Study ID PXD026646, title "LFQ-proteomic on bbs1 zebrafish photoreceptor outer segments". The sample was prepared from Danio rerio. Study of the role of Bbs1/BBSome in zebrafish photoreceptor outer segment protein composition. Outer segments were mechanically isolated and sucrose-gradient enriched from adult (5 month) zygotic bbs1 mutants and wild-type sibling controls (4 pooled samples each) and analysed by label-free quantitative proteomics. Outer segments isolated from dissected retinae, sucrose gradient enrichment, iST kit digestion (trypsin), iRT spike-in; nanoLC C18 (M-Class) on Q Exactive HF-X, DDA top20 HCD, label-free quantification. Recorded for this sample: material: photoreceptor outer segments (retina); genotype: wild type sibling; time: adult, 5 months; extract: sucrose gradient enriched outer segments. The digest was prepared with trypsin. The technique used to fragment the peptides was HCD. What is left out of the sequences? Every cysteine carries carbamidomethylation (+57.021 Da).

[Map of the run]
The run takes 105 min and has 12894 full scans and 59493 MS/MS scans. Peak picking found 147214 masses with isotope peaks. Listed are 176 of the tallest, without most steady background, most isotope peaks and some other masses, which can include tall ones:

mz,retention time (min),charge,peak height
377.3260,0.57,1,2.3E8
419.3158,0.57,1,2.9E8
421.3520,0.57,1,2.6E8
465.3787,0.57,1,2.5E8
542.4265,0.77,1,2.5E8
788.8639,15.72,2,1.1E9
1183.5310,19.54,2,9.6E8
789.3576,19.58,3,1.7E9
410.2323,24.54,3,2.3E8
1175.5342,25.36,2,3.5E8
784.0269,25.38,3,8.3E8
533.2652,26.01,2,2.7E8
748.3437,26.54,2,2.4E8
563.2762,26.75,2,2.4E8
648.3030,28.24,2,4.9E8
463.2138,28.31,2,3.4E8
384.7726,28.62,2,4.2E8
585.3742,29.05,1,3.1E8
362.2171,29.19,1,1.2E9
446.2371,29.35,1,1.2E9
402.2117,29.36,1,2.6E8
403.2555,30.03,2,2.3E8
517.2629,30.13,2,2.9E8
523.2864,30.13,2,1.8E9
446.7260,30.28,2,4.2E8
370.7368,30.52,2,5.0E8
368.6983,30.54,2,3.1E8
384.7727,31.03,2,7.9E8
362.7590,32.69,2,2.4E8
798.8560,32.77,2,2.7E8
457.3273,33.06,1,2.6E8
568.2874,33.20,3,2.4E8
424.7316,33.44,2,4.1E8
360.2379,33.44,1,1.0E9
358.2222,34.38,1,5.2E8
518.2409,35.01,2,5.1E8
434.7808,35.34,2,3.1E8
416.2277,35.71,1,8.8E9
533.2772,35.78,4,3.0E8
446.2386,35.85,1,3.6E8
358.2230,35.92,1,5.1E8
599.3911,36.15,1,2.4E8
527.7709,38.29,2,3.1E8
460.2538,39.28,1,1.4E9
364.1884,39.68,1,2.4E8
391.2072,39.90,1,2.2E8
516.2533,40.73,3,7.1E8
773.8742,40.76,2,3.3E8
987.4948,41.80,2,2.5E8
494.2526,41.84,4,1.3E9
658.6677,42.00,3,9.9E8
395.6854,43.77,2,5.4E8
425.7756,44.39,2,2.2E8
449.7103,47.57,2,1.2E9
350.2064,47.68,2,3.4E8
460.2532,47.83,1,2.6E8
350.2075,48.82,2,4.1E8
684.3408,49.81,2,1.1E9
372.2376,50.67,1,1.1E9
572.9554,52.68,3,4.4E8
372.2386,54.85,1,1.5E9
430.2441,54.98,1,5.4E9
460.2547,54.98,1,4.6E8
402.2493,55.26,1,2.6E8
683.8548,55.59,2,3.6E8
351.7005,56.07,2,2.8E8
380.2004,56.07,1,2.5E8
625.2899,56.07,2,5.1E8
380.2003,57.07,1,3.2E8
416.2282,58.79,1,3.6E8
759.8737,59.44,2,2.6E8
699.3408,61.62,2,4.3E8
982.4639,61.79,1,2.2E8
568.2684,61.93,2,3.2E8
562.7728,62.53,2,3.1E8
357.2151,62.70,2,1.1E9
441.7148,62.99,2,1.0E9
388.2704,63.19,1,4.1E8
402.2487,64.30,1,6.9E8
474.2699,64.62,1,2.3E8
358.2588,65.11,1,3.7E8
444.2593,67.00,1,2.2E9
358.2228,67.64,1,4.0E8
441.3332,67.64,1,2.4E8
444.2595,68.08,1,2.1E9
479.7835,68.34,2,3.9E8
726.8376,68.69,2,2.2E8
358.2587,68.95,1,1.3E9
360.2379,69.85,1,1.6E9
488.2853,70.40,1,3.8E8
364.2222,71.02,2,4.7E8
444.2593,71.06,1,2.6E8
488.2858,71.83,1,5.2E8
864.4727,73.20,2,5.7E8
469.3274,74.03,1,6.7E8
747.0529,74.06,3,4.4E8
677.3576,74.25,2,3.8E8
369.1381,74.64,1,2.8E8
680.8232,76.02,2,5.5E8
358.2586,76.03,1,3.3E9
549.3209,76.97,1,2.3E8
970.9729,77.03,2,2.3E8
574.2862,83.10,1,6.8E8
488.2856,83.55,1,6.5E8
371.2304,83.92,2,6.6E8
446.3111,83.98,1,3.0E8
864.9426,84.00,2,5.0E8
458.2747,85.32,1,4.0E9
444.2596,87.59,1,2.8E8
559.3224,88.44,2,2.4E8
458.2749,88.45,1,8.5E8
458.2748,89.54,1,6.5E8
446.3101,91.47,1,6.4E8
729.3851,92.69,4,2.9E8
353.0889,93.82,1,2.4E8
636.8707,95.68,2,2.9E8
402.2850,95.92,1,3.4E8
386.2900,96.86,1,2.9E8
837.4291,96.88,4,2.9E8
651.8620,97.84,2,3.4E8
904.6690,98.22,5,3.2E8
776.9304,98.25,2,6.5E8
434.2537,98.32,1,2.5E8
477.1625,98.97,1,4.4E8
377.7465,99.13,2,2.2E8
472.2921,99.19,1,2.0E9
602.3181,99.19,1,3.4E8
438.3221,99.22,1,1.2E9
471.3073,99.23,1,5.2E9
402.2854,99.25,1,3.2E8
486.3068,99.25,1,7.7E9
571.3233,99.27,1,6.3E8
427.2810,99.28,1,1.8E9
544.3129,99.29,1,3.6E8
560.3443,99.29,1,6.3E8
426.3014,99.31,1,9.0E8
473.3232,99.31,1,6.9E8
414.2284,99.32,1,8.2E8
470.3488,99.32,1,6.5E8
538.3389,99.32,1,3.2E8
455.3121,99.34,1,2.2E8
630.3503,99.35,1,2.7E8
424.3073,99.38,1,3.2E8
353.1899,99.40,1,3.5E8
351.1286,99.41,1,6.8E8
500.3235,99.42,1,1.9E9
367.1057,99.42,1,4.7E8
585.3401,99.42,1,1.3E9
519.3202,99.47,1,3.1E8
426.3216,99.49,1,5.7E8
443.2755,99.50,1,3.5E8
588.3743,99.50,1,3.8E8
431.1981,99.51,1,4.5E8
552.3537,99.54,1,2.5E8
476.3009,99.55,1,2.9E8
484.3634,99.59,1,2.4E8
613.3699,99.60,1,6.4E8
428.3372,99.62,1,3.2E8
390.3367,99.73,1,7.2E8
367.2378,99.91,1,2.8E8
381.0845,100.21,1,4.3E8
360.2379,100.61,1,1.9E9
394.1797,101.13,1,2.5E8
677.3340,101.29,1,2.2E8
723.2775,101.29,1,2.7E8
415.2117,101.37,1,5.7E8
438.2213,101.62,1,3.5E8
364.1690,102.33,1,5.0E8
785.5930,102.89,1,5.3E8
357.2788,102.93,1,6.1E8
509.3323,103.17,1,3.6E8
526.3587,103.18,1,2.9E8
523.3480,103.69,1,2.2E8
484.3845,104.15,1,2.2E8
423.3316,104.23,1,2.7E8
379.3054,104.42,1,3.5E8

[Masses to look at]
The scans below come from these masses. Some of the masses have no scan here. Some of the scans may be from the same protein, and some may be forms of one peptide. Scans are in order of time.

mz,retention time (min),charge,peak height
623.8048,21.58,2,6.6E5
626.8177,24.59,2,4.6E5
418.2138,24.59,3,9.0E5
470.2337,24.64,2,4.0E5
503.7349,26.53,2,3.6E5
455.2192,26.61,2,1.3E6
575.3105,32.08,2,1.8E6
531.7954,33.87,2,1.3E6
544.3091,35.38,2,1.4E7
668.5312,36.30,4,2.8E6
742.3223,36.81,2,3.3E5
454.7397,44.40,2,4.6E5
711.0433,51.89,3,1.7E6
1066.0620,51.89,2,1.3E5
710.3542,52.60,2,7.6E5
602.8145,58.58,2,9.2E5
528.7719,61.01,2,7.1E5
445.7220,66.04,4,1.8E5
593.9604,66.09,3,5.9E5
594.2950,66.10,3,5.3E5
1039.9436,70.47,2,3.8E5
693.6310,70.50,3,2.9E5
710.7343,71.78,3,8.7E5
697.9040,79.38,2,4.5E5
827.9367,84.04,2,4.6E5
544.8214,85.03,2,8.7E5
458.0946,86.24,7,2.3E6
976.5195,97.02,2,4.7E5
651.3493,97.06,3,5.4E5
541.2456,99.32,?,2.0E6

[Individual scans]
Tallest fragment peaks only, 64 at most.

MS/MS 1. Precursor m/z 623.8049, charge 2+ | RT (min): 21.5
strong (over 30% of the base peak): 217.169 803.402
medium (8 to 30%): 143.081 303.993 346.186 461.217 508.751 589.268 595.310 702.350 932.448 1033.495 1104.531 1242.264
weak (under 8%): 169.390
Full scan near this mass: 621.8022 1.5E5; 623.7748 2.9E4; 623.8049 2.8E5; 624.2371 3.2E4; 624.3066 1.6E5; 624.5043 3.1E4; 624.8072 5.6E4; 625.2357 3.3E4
Identified fragments: 143.08 is b(2)+, 346.19 is y(3)+, 461.22 is y(4)+, 589.27 is y(5)+, 702.35 is y(6)+, 803.40 is y(7)+, 932.45 is y(8)+, 1033.50 is y(9)+, 1104.53 is y(10)+
Rank 1: AAATETLQDGNR
How sure: 0.99
Close rivals: none close
Protein: Short/branched chain specific acyl-CoA dehydrogenase, mitochondrial (acadsb, F1QFQ7)

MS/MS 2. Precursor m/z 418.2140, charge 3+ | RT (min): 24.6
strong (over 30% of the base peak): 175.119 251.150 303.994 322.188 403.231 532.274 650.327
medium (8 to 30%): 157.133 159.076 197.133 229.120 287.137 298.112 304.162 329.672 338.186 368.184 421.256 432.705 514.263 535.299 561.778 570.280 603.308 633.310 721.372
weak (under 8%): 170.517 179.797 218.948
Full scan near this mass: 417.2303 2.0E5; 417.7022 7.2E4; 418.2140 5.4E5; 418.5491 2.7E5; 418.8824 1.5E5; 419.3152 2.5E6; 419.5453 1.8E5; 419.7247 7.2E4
Identified fragments: 175.12 is y(1)+, 229.12 is int EV, 251.15 is b(2)+, 287.14 is y(2)-NH3+, 304.16 is y(2)+, 322.19 is b(3)+, 403.23 is y(3)+, 421.26 is b(4)+, 514.26 is y(4)-H2O+, 532.27 is y(4)+, 535.30 is b(5)+, 570.28 is y(10)++, 603.31 is y(5)+, 650.33 is b(6)+, 721.37 is b(7)+
Rank 1: LHAVNDAEVER
How sure: 0.99
Close rivals: none close
Protein: Enoyl-CoA delta isomerase 2 isoform X1 (eci2, A0AC58IQ61)

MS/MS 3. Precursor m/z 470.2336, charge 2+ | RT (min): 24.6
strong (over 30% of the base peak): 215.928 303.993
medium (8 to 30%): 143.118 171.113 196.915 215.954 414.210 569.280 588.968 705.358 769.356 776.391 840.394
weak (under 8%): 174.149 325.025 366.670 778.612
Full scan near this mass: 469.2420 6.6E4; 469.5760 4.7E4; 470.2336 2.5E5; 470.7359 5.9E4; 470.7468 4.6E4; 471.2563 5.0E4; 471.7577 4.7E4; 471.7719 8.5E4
Identified fragments: 143.12 is a(2)+, 171.11 is b(2)+, 569.28 is y(4)+, 705.36 is y(6)-CH4SO+, 769.36 is y(6)+, 776.39 is y(7)-CH4SO+, 840.39 is y(7)+
Rank 1: VAAEQFM[+15.9949]K
How sure: 0.90
Close rivals: none close
Protein: BAG family molecular chaperone regulator 1 (bag1, A5PLC6)

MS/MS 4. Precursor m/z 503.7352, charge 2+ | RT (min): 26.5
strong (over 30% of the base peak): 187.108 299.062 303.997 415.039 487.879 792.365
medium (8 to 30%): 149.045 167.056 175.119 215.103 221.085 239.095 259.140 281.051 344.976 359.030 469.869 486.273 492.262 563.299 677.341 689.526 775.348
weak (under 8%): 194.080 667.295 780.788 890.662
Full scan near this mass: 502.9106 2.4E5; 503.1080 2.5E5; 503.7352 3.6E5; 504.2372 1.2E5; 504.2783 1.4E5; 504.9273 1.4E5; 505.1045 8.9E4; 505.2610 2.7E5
Identified fragments: 175.12 is y(1)+, 187.11 is a(2)+, 215.10 is b(2)+, 492.26 is y(4)+, 563.30 is y(5)+, 677.34 is y(6)+, 775.35 is y(7)-NH3+, 792.37 is y(7)+
Rank 1: DVDNASMVR
How sure: 0.99
Close rivals: none close
Protein: Internexin neuronal intermediate filament protein, alpha b (inab, F1Q8F1)

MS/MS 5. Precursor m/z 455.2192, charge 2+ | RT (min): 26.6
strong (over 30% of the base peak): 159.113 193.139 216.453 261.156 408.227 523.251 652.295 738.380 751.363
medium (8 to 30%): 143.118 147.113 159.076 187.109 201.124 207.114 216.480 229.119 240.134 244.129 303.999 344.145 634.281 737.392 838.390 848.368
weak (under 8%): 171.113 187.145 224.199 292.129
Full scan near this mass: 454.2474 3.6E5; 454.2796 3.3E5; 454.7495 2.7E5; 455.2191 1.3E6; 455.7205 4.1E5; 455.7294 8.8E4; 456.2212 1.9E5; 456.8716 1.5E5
Identified fragments: 147.11 is y(1)+, 159.08 is b(2)+, 159.11 is int SV-CO, 187.11 is int SV, 201.12 is int VE-CO, 229.12 is int VE, 240.13 is b(3)-H2O+, 244.13 is y(2)-NH3+, 261.16 is y(2)+, 344.15 is int VED, 408.23 is y(3)+, 523.25 is y(4)+, 634.28 is y(5)-H2O+, 652.30 is y(5)+, 751.36 is y(6)+, 838.39 is y(7)+
Rank 1: ASVEDFNK
How sure: 0.99
Close rivals: none close
Protein: Enoyl-CoA delta isomerase 2 isoform X1 (eci2, A0AC58IQ61)

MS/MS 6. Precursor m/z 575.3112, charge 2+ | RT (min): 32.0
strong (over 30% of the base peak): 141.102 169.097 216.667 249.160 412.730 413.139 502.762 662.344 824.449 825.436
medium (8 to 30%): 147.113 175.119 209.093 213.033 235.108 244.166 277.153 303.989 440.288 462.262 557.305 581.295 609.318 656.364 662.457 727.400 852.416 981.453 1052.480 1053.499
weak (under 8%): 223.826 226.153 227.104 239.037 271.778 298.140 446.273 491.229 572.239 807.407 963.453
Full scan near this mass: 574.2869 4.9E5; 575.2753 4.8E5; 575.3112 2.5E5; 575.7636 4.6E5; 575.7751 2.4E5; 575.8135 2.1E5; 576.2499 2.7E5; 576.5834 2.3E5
Identified fragments: 147.11 is y(1)+, 209.09 is b(2)-H2O+, 226.15 is y(2)-H2O+, 227.10 is b(2)+, 244.17 is y(2)+, 412.73 is y(8)++, 440.29 is y(4)+, 462.26 is y(9)++, 581.30 is b(6)+, 656.36 is y(6)+, 727.40 is y(7)+, 824.45 is y(8)+
Rank 1: EPVPASEPVPK
How sure: 0.99
Close rivals: none close
Protein: FILIA-N KH-like domain-containing protein (si:ch73-366l1.5, A0A286YA42)

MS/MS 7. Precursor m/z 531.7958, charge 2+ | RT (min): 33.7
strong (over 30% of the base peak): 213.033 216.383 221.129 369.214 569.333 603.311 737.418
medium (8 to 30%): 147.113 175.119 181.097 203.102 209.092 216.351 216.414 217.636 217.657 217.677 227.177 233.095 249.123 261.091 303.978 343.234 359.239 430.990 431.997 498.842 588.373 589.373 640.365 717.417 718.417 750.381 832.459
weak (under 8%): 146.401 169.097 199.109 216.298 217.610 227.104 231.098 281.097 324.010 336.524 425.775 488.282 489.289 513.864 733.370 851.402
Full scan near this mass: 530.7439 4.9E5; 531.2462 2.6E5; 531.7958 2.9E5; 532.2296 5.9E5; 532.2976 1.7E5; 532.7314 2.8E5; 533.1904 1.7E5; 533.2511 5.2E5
Identified fragments: 147.11 is y(1)+, 199.11 is a(2)+, 209.09 is b(2)-H2O+, 227.10 is b(2)+, 343.23 is y(3)+, 369.21 is y(7)++, 569.33 is y(5)+, 640.37 is y(6)+, 737.42 is y(7)+
Rank 1: EPVPAPEPVK
How sure: 0.99
Close rivals: none close
Protein: FILIA-N KH-like domain-containing protein (si:ch73-366l1.5, A0A286YA42)

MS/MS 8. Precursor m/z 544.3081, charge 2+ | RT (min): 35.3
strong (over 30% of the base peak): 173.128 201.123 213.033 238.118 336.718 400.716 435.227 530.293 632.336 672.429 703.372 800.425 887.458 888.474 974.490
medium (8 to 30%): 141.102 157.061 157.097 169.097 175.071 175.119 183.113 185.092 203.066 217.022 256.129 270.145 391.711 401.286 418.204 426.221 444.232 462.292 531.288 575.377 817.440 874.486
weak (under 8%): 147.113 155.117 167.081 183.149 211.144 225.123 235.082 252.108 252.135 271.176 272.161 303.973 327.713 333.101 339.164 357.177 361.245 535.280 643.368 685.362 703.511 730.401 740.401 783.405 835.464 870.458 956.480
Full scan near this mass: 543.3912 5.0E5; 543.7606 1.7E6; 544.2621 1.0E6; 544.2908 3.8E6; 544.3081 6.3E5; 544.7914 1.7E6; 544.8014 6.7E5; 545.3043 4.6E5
Identified fragments: none
Rank 1: no peptide assigned

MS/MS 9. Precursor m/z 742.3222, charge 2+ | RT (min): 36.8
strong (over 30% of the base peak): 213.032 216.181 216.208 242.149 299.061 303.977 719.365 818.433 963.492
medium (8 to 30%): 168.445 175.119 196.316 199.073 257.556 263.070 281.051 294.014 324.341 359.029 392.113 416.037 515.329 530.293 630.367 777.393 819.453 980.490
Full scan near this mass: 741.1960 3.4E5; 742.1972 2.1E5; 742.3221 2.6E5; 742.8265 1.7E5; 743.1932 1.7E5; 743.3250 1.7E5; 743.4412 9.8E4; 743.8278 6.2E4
Identified fragments: 175.12 is y(1)+, 199.07 is b(2)-CH4SO+, 263.07 is b(2)+, 392.11 is b(3)+, 515.33 is y(5)+, 777.39 is y(7)+, 963.49 is y(9)+
Rank 1: M[+15.9949]DEESVM[+15.9949]DAGVIR
How sure: 0.99
Close rivals: none close
Protein: Short/branched chain specific acyl-CoA dehydrogenase, mitochondrial (acadsb, F1QFQ7)

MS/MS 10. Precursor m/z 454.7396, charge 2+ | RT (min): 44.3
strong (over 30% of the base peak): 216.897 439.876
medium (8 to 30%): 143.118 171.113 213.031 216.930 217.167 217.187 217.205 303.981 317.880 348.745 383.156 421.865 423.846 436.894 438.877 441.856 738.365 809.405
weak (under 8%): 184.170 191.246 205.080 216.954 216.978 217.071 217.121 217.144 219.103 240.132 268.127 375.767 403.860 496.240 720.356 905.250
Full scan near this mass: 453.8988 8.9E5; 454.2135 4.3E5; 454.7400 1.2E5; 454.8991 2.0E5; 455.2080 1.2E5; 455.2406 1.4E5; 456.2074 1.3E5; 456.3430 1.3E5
Identified fragments: 143.12 is a(2)+, 171.11 is b(2)+, 217.12 is y(2)-NH3+, 496.24 is y(4)+, 720.36 is y(6)-H2O+, 738.37 is y(6)+, 809.41 is y(7)+
Rank 1: VAELDFSK
How sure: 0.90
Close rivals: none close
Protein: Mitochondrial proton/calcium exchanger protein (letm1, Q1LY46)

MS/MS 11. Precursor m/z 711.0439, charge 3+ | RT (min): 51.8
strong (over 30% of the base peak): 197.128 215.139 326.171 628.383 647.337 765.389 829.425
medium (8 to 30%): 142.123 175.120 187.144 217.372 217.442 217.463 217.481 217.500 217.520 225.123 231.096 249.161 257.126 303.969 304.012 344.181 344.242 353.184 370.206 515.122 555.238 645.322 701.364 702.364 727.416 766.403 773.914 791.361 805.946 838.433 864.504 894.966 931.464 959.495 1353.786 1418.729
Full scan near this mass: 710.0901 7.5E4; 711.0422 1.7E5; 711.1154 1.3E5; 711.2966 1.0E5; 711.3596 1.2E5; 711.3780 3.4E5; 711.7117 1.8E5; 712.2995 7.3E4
Identified fragments: 175.12 is y(1)+, 187.14 is a(2)+, 197.13 is b(2)-H2O+, 215.14 is b(2)+, 231.10 is int TE, 257.13 is int QQ, 326.17 is b(3)-H2O+, 344.18 is b(3)+, 370.21 is int LQQ, 555.24 is int PAEEQ, 628.38 is y(6)+, 701.36 is y(13)-NH3++, 765.39 is y(14)-NH3++, 773.91 is y(14)++, 829.43 is y(15)-NH3++, 864.50 is y(8)+, 1418.73 is y(13)+
Rank 1: LTELQQPAEEQHVPATALR
How sure: 0.90
Close rivals: none close
Protein: FILIA-N KH-like domain-containing protein (si:ch73-366l1.5, A0A286YA42)

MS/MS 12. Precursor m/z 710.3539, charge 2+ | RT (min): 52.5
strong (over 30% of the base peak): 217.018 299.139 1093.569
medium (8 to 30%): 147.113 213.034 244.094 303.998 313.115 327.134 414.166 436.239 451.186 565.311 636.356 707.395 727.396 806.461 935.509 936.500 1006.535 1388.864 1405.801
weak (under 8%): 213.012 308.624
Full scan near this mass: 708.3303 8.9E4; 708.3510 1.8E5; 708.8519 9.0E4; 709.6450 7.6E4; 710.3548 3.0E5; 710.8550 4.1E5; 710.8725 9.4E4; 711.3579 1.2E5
Identified fragments: 147.11 is y(1)+, 299.14 is a(2)+, 327.13 is b(2)+, 414.17 is b(3)+, 436.24 is y(4)+, 636.36 is y(6)+, 707.40 is y(7)+, 806.46 is y(8)+, 935.51 is y(9)+, 1006.54 is y(10)+, 1093.57 is y(11)+
Rank 1: YYSAEVASLTTSK
How sure: 0.99
Close rivals: none close
Protein: Short/branched chain specific acyl-CoA dehydrogenase, mitochondrial (acadsb, F1QFQ7)

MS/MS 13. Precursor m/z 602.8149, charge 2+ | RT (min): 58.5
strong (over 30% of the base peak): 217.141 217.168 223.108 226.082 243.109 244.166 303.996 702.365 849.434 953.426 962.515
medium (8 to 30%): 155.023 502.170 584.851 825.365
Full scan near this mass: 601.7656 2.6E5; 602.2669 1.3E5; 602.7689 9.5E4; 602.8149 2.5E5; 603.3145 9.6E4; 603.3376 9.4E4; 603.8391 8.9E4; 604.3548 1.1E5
Identified fragments: 226.08 is b(2)-NH3+, 243.11 is b(2)+, 244.17 is y(2)+, 702.37 is y(6)+, 849.43 is y(7)+, 962.52 is y(8)+
Rank 1: NQIFSEEIPK
How sure: 0.90
Close rivals: none close
Protein: NAD-dependent protein deacetylase sirtuin-2 (sirt2, Q7ZVK3)

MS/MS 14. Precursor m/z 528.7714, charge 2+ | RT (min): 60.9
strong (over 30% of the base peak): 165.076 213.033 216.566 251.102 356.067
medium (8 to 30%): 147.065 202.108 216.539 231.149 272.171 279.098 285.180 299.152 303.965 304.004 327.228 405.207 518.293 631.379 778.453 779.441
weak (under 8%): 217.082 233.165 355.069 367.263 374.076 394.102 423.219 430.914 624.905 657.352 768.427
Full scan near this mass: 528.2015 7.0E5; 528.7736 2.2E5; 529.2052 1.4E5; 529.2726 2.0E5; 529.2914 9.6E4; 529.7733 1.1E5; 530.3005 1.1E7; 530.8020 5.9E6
Identified fragments: 251.10 is a(2)+, 279.10 is b(2)+, 405.21 is y(4)+, 518.29 is y(5)+, 631.38 is y(6)+, 778.45 is y(7)+
Rank 1: DYFIINGSK
How sure: 0.99
Close rivals: none close
Protein: Short/branched chain specific acyl-CoA dehydrogenase, mitochondrial (acadsb, F1QFQ7)

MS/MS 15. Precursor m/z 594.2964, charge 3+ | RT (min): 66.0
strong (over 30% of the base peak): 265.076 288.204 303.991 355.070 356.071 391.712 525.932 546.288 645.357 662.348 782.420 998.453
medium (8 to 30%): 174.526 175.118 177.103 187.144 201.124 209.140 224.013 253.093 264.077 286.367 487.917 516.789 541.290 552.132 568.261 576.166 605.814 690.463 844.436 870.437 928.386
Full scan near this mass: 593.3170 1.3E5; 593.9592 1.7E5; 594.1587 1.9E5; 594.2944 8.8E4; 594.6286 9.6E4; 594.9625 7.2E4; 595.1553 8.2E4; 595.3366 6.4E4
Identified fragments: 175.12 is y(1)+, 177.10 is a(2)+, 253.09 is int DH, 288.20 is y(2)+, 391.71 is y(6)++, 525.93 is y(13)+++, 541.29 is y(9)++, 546.29 is y(4)+, 568.26 is b(10)++, 605.81 is y(10)++, 645.36 is y(5)+, 662.35 is y(11)++, 782.42 is y(6)+, 998.45 is b(9)+
Rank 1: GFDHLEGLEHVEEIR picked at isotope +1
How sure: 0.99
Close rivals: none close
Protein: ATP synthase subunit s, mitochondrial (dmac2l, Q7ZV27)

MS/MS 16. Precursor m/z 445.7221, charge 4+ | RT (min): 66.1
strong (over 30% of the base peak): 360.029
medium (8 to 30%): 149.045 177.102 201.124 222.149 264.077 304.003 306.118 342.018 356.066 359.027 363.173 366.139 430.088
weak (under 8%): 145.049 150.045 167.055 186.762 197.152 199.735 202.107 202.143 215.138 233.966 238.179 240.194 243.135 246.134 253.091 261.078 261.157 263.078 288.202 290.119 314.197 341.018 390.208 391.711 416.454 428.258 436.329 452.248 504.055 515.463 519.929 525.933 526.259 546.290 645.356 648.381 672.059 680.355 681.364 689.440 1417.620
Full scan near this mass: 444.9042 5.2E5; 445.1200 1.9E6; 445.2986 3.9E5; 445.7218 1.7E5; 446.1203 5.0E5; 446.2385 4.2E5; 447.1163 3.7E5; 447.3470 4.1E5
Identified fragments: 177.10 is a(2)+, 288.20 is y(2)+, 391.71 is y(6)++, 525.93 is y(13)+++, 546.29 is y(4)+, 645.36 is y(5)+
Rank 1: GFDHLEGLEHVEEIR
How sure: 0.90
Close rivals: none close
Protein: ATP synthase subunit s, mitochondrial (dmac2l, Q7ZV27)

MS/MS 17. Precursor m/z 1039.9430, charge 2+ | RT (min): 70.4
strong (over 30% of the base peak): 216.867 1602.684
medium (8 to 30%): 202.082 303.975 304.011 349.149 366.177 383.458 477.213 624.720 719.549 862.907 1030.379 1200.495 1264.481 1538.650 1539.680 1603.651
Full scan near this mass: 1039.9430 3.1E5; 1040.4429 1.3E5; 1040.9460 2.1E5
Identified fragments: 202.08 is b(2)+, 349.15 is b(3)+, 477.21 is b(4)+, 1030.38 is y(8)+, 1264.48 is y(10)+, 1602.68 is y(13)+
Rank 1: NSFQPLQSFSEEESM[+15.9949]M[+15.9949]R
How sure: 0.90
Close rivals: none close
Protein: Short/branched chain specific acyl-CoA dehydrogenase, mitochondrial (acadsb, F1QFQ7)

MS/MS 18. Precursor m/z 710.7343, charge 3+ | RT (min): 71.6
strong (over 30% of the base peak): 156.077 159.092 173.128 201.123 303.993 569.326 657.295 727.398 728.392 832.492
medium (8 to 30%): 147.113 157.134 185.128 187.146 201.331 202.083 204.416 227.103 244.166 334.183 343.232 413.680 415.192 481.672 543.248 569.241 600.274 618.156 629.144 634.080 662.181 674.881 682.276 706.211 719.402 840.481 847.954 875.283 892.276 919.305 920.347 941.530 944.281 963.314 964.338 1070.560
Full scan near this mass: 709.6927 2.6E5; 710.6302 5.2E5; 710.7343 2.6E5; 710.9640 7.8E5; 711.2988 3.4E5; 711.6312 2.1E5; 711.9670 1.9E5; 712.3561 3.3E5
Identified fragments: 147.11 is y(1)+, 343.23 is y(3)+, 569.33 is y(5)+, 719.40 is b(7)+, 727.40 is y(7)+, 832.49 is b(8)+, 840.48 is y(8)+, 941.53 is y(9)+, 1070.56 is y(10)+
Rank 1: KPVPAPEIVQETISAPEPVK picked at isotope +1
How sure: 0.90
Close rivals: none close
Protein: FILIA-N KH-like domain-containing protein (si:ch73-366l1.5, A0A286YA42)

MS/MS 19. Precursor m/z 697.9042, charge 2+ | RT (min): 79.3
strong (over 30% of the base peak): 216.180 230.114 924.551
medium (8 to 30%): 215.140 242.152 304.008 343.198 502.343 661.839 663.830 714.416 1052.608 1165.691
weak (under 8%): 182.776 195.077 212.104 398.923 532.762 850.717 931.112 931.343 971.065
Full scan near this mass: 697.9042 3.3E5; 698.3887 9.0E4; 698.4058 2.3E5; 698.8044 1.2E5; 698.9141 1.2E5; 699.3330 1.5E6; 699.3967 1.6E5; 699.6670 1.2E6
Identified fragments: 212.10 is b(2)-H2O+, 215.14 is int TL, 230.11 is b(2)+, 242.15 is int QL, 343.20 is b(3)+, 714.42 is y(6)+, 924.55 is y(8)+, 1052.61 is y(9)+, 1165.69 is y(10)+
Rank 1: TQLQPLPDTLLR
How sure: 0.90
Close rivals: none close
Protein: deoxyguanosine kinase (dguok, A5WUY2)

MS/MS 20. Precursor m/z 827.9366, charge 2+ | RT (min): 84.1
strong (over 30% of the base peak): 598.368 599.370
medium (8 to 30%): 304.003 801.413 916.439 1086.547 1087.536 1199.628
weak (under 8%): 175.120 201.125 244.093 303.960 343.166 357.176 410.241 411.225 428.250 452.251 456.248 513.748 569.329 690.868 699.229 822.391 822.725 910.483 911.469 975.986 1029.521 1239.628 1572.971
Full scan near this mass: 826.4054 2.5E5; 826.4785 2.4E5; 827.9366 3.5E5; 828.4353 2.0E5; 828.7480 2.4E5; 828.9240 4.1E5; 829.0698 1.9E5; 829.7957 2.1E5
Identified fragments: 175.12 is y(1)+, 244.09 is int GAD, 357.18 is b(4)+, 428.25 is a(5)+, 456.25 is b(5)+, 569.33 is b(6)+, 801.41 is y(7)+, 916.44 is y(8)+, 1029.52 is y(9)+, 1086.55 is y(10)+, 1199.63 is y(11)+
Rank 1: LGADVLGIDPVEDSVR
How sure: 0.90
Close rivals: none close
Protein: Ubiquinone biosynthesis O-methyltransferase, mitochondrial (coq3, Q6DHK4)

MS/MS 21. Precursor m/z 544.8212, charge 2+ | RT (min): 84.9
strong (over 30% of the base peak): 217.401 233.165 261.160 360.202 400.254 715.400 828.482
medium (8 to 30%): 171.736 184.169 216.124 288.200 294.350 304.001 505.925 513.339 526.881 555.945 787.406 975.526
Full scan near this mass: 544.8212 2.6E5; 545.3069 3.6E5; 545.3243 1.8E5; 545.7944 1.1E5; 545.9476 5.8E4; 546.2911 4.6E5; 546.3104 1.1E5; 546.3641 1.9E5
Identified fragments: 233.17 is a(2)+, 261.16 is b(2)+, 400.25 is y(4)+, 513.34 is y(5)+, 715.40 is y(7)+, 828.48 is y(8)+
Rank 1: LFLSDLPGVK
How sure: 0.90
Close rivals: none close
Protein: ATP synthase subunit s, mitochondrial (dmac2l, Q7ZV27)

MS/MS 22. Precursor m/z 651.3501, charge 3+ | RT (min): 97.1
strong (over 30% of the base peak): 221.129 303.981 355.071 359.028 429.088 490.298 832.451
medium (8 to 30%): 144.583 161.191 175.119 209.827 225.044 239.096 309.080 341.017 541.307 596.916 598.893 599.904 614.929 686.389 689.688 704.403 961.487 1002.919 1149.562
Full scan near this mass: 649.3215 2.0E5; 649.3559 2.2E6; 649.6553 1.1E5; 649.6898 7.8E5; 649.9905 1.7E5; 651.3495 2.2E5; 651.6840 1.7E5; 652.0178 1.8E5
Identified fragments: 175.12 is y(1)+, 221.13 is a(2)+, 490.30 is y(4)+, 686.39 is b(6)-H2O+, 704.40 is b(6)+, 832.45 is y(7)+, 961.49 is y(8)+, 1149.56 is y(10)+
Rank 1: TFQTLLVSTEDNITTIR
How sure: 0.90
Close rivals: none close
Protein: Enoyl-CoA delta isomerase 2 isoform X1 (eci2, A0AC58IQ61)

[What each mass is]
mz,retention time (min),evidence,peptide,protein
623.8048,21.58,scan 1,AAATETLQDGNR,acadsb
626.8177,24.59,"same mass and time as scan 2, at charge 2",LHAVNDAEVER,eci2
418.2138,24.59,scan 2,LHAVNDAEVER,eci2
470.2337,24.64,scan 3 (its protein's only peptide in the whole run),VAAEQFM[+15.9949]K,bag1 (rests on one peptide)
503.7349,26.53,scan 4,DVDNASMVR,inab
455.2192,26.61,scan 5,ASVEDFNK,eci2
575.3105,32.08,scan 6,EPVPASEPVPK,si:ch73-366l1.5
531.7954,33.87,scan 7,EPVPAPEPVK,si:ch73-366l1.5
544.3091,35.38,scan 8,unknown,-
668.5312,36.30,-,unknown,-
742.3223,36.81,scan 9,M[+15.9949]DEESVM[+15.9949]DAGVIR,acadsb
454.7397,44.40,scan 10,VAELDFSK,letm1
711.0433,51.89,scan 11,LTELQQPAEEQHVPATALR,si:ch73-366l1.5
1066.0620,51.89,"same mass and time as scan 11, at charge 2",LTELQQPAEEQHVPATALR,si:ch73-366l1.5
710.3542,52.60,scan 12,YYSAEVASLTTSK,acadsb
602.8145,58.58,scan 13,NQIFSEEIPK,sirt2
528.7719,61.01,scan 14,DYFIINGSK,acadsb
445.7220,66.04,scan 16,GFDHLEGLEHVEEIR,dmac2l
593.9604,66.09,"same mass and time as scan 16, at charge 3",GFDHLEGLEHVEEIR,dmac2l
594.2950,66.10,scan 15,GFDHLEGLEHVEEIR picked at isotope +1,dmac2l
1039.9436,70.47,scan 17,NSFQPLQSFSEEESM[+15.9949]M[+15.9949]R,acadsb
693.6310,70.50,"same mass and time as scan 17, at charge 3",NSFQPLQSFSEEESM[+15.9949]M[+15.9949]R,acadsb
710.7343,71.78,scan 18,KPVPAPEIVQETISAPEPVK picked at isotope +1,si:ch73-366l1.5
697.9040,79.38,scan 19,TQLQPLPDTLLR,dguok
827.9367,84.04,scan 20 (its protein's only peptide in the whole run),LGADVLGIDPVEDSVR,coq3 (rests on one peptide)
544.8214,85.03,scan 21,LFLSDLPGVK,dmac2l
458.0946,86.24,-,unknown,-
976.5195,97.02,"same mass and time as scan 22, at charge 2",TFQTLLVSTEDNITTIR,eci2
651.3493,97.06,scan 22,TFQTLLVSTEDNITTIR,eci2
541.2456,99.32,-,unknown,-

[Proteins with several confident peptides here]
- Scans 1, 9, 12, 14 and 17: 5 peptides of Short/branched chain specific acyl-CoA dehydrogenase, mitochondrial (acadsb, F1QFQ7). These scans cover residues 25-53, 71-83, 185-193 and 360-372 of its 422 residues.
- Scans 2, 5 and 22: 3 peptides of Enoyl-CoA delta isomerase 2 isoform X1 (eci2, A0AC58IQ61). These scans cover residues 3-10, 101-117 and 323-333 of its 357 residues.
- Scans 6, 7, 11 and 18: 4 peptides of FILIA-N KH-like domain-containing protein (si:ch73-366l1.5, A0A286YA42). These scans cover residues 44-62, 149-168, 229-238 and 279-289 of its 435 residues.
- Scans 15, 16 and 21: 2 peptides of ATP synthase subunit s, mitochondrial (dmac2l, Q7ZV27). These scans cover residues 100-114 and 167-176 of its 199 residues.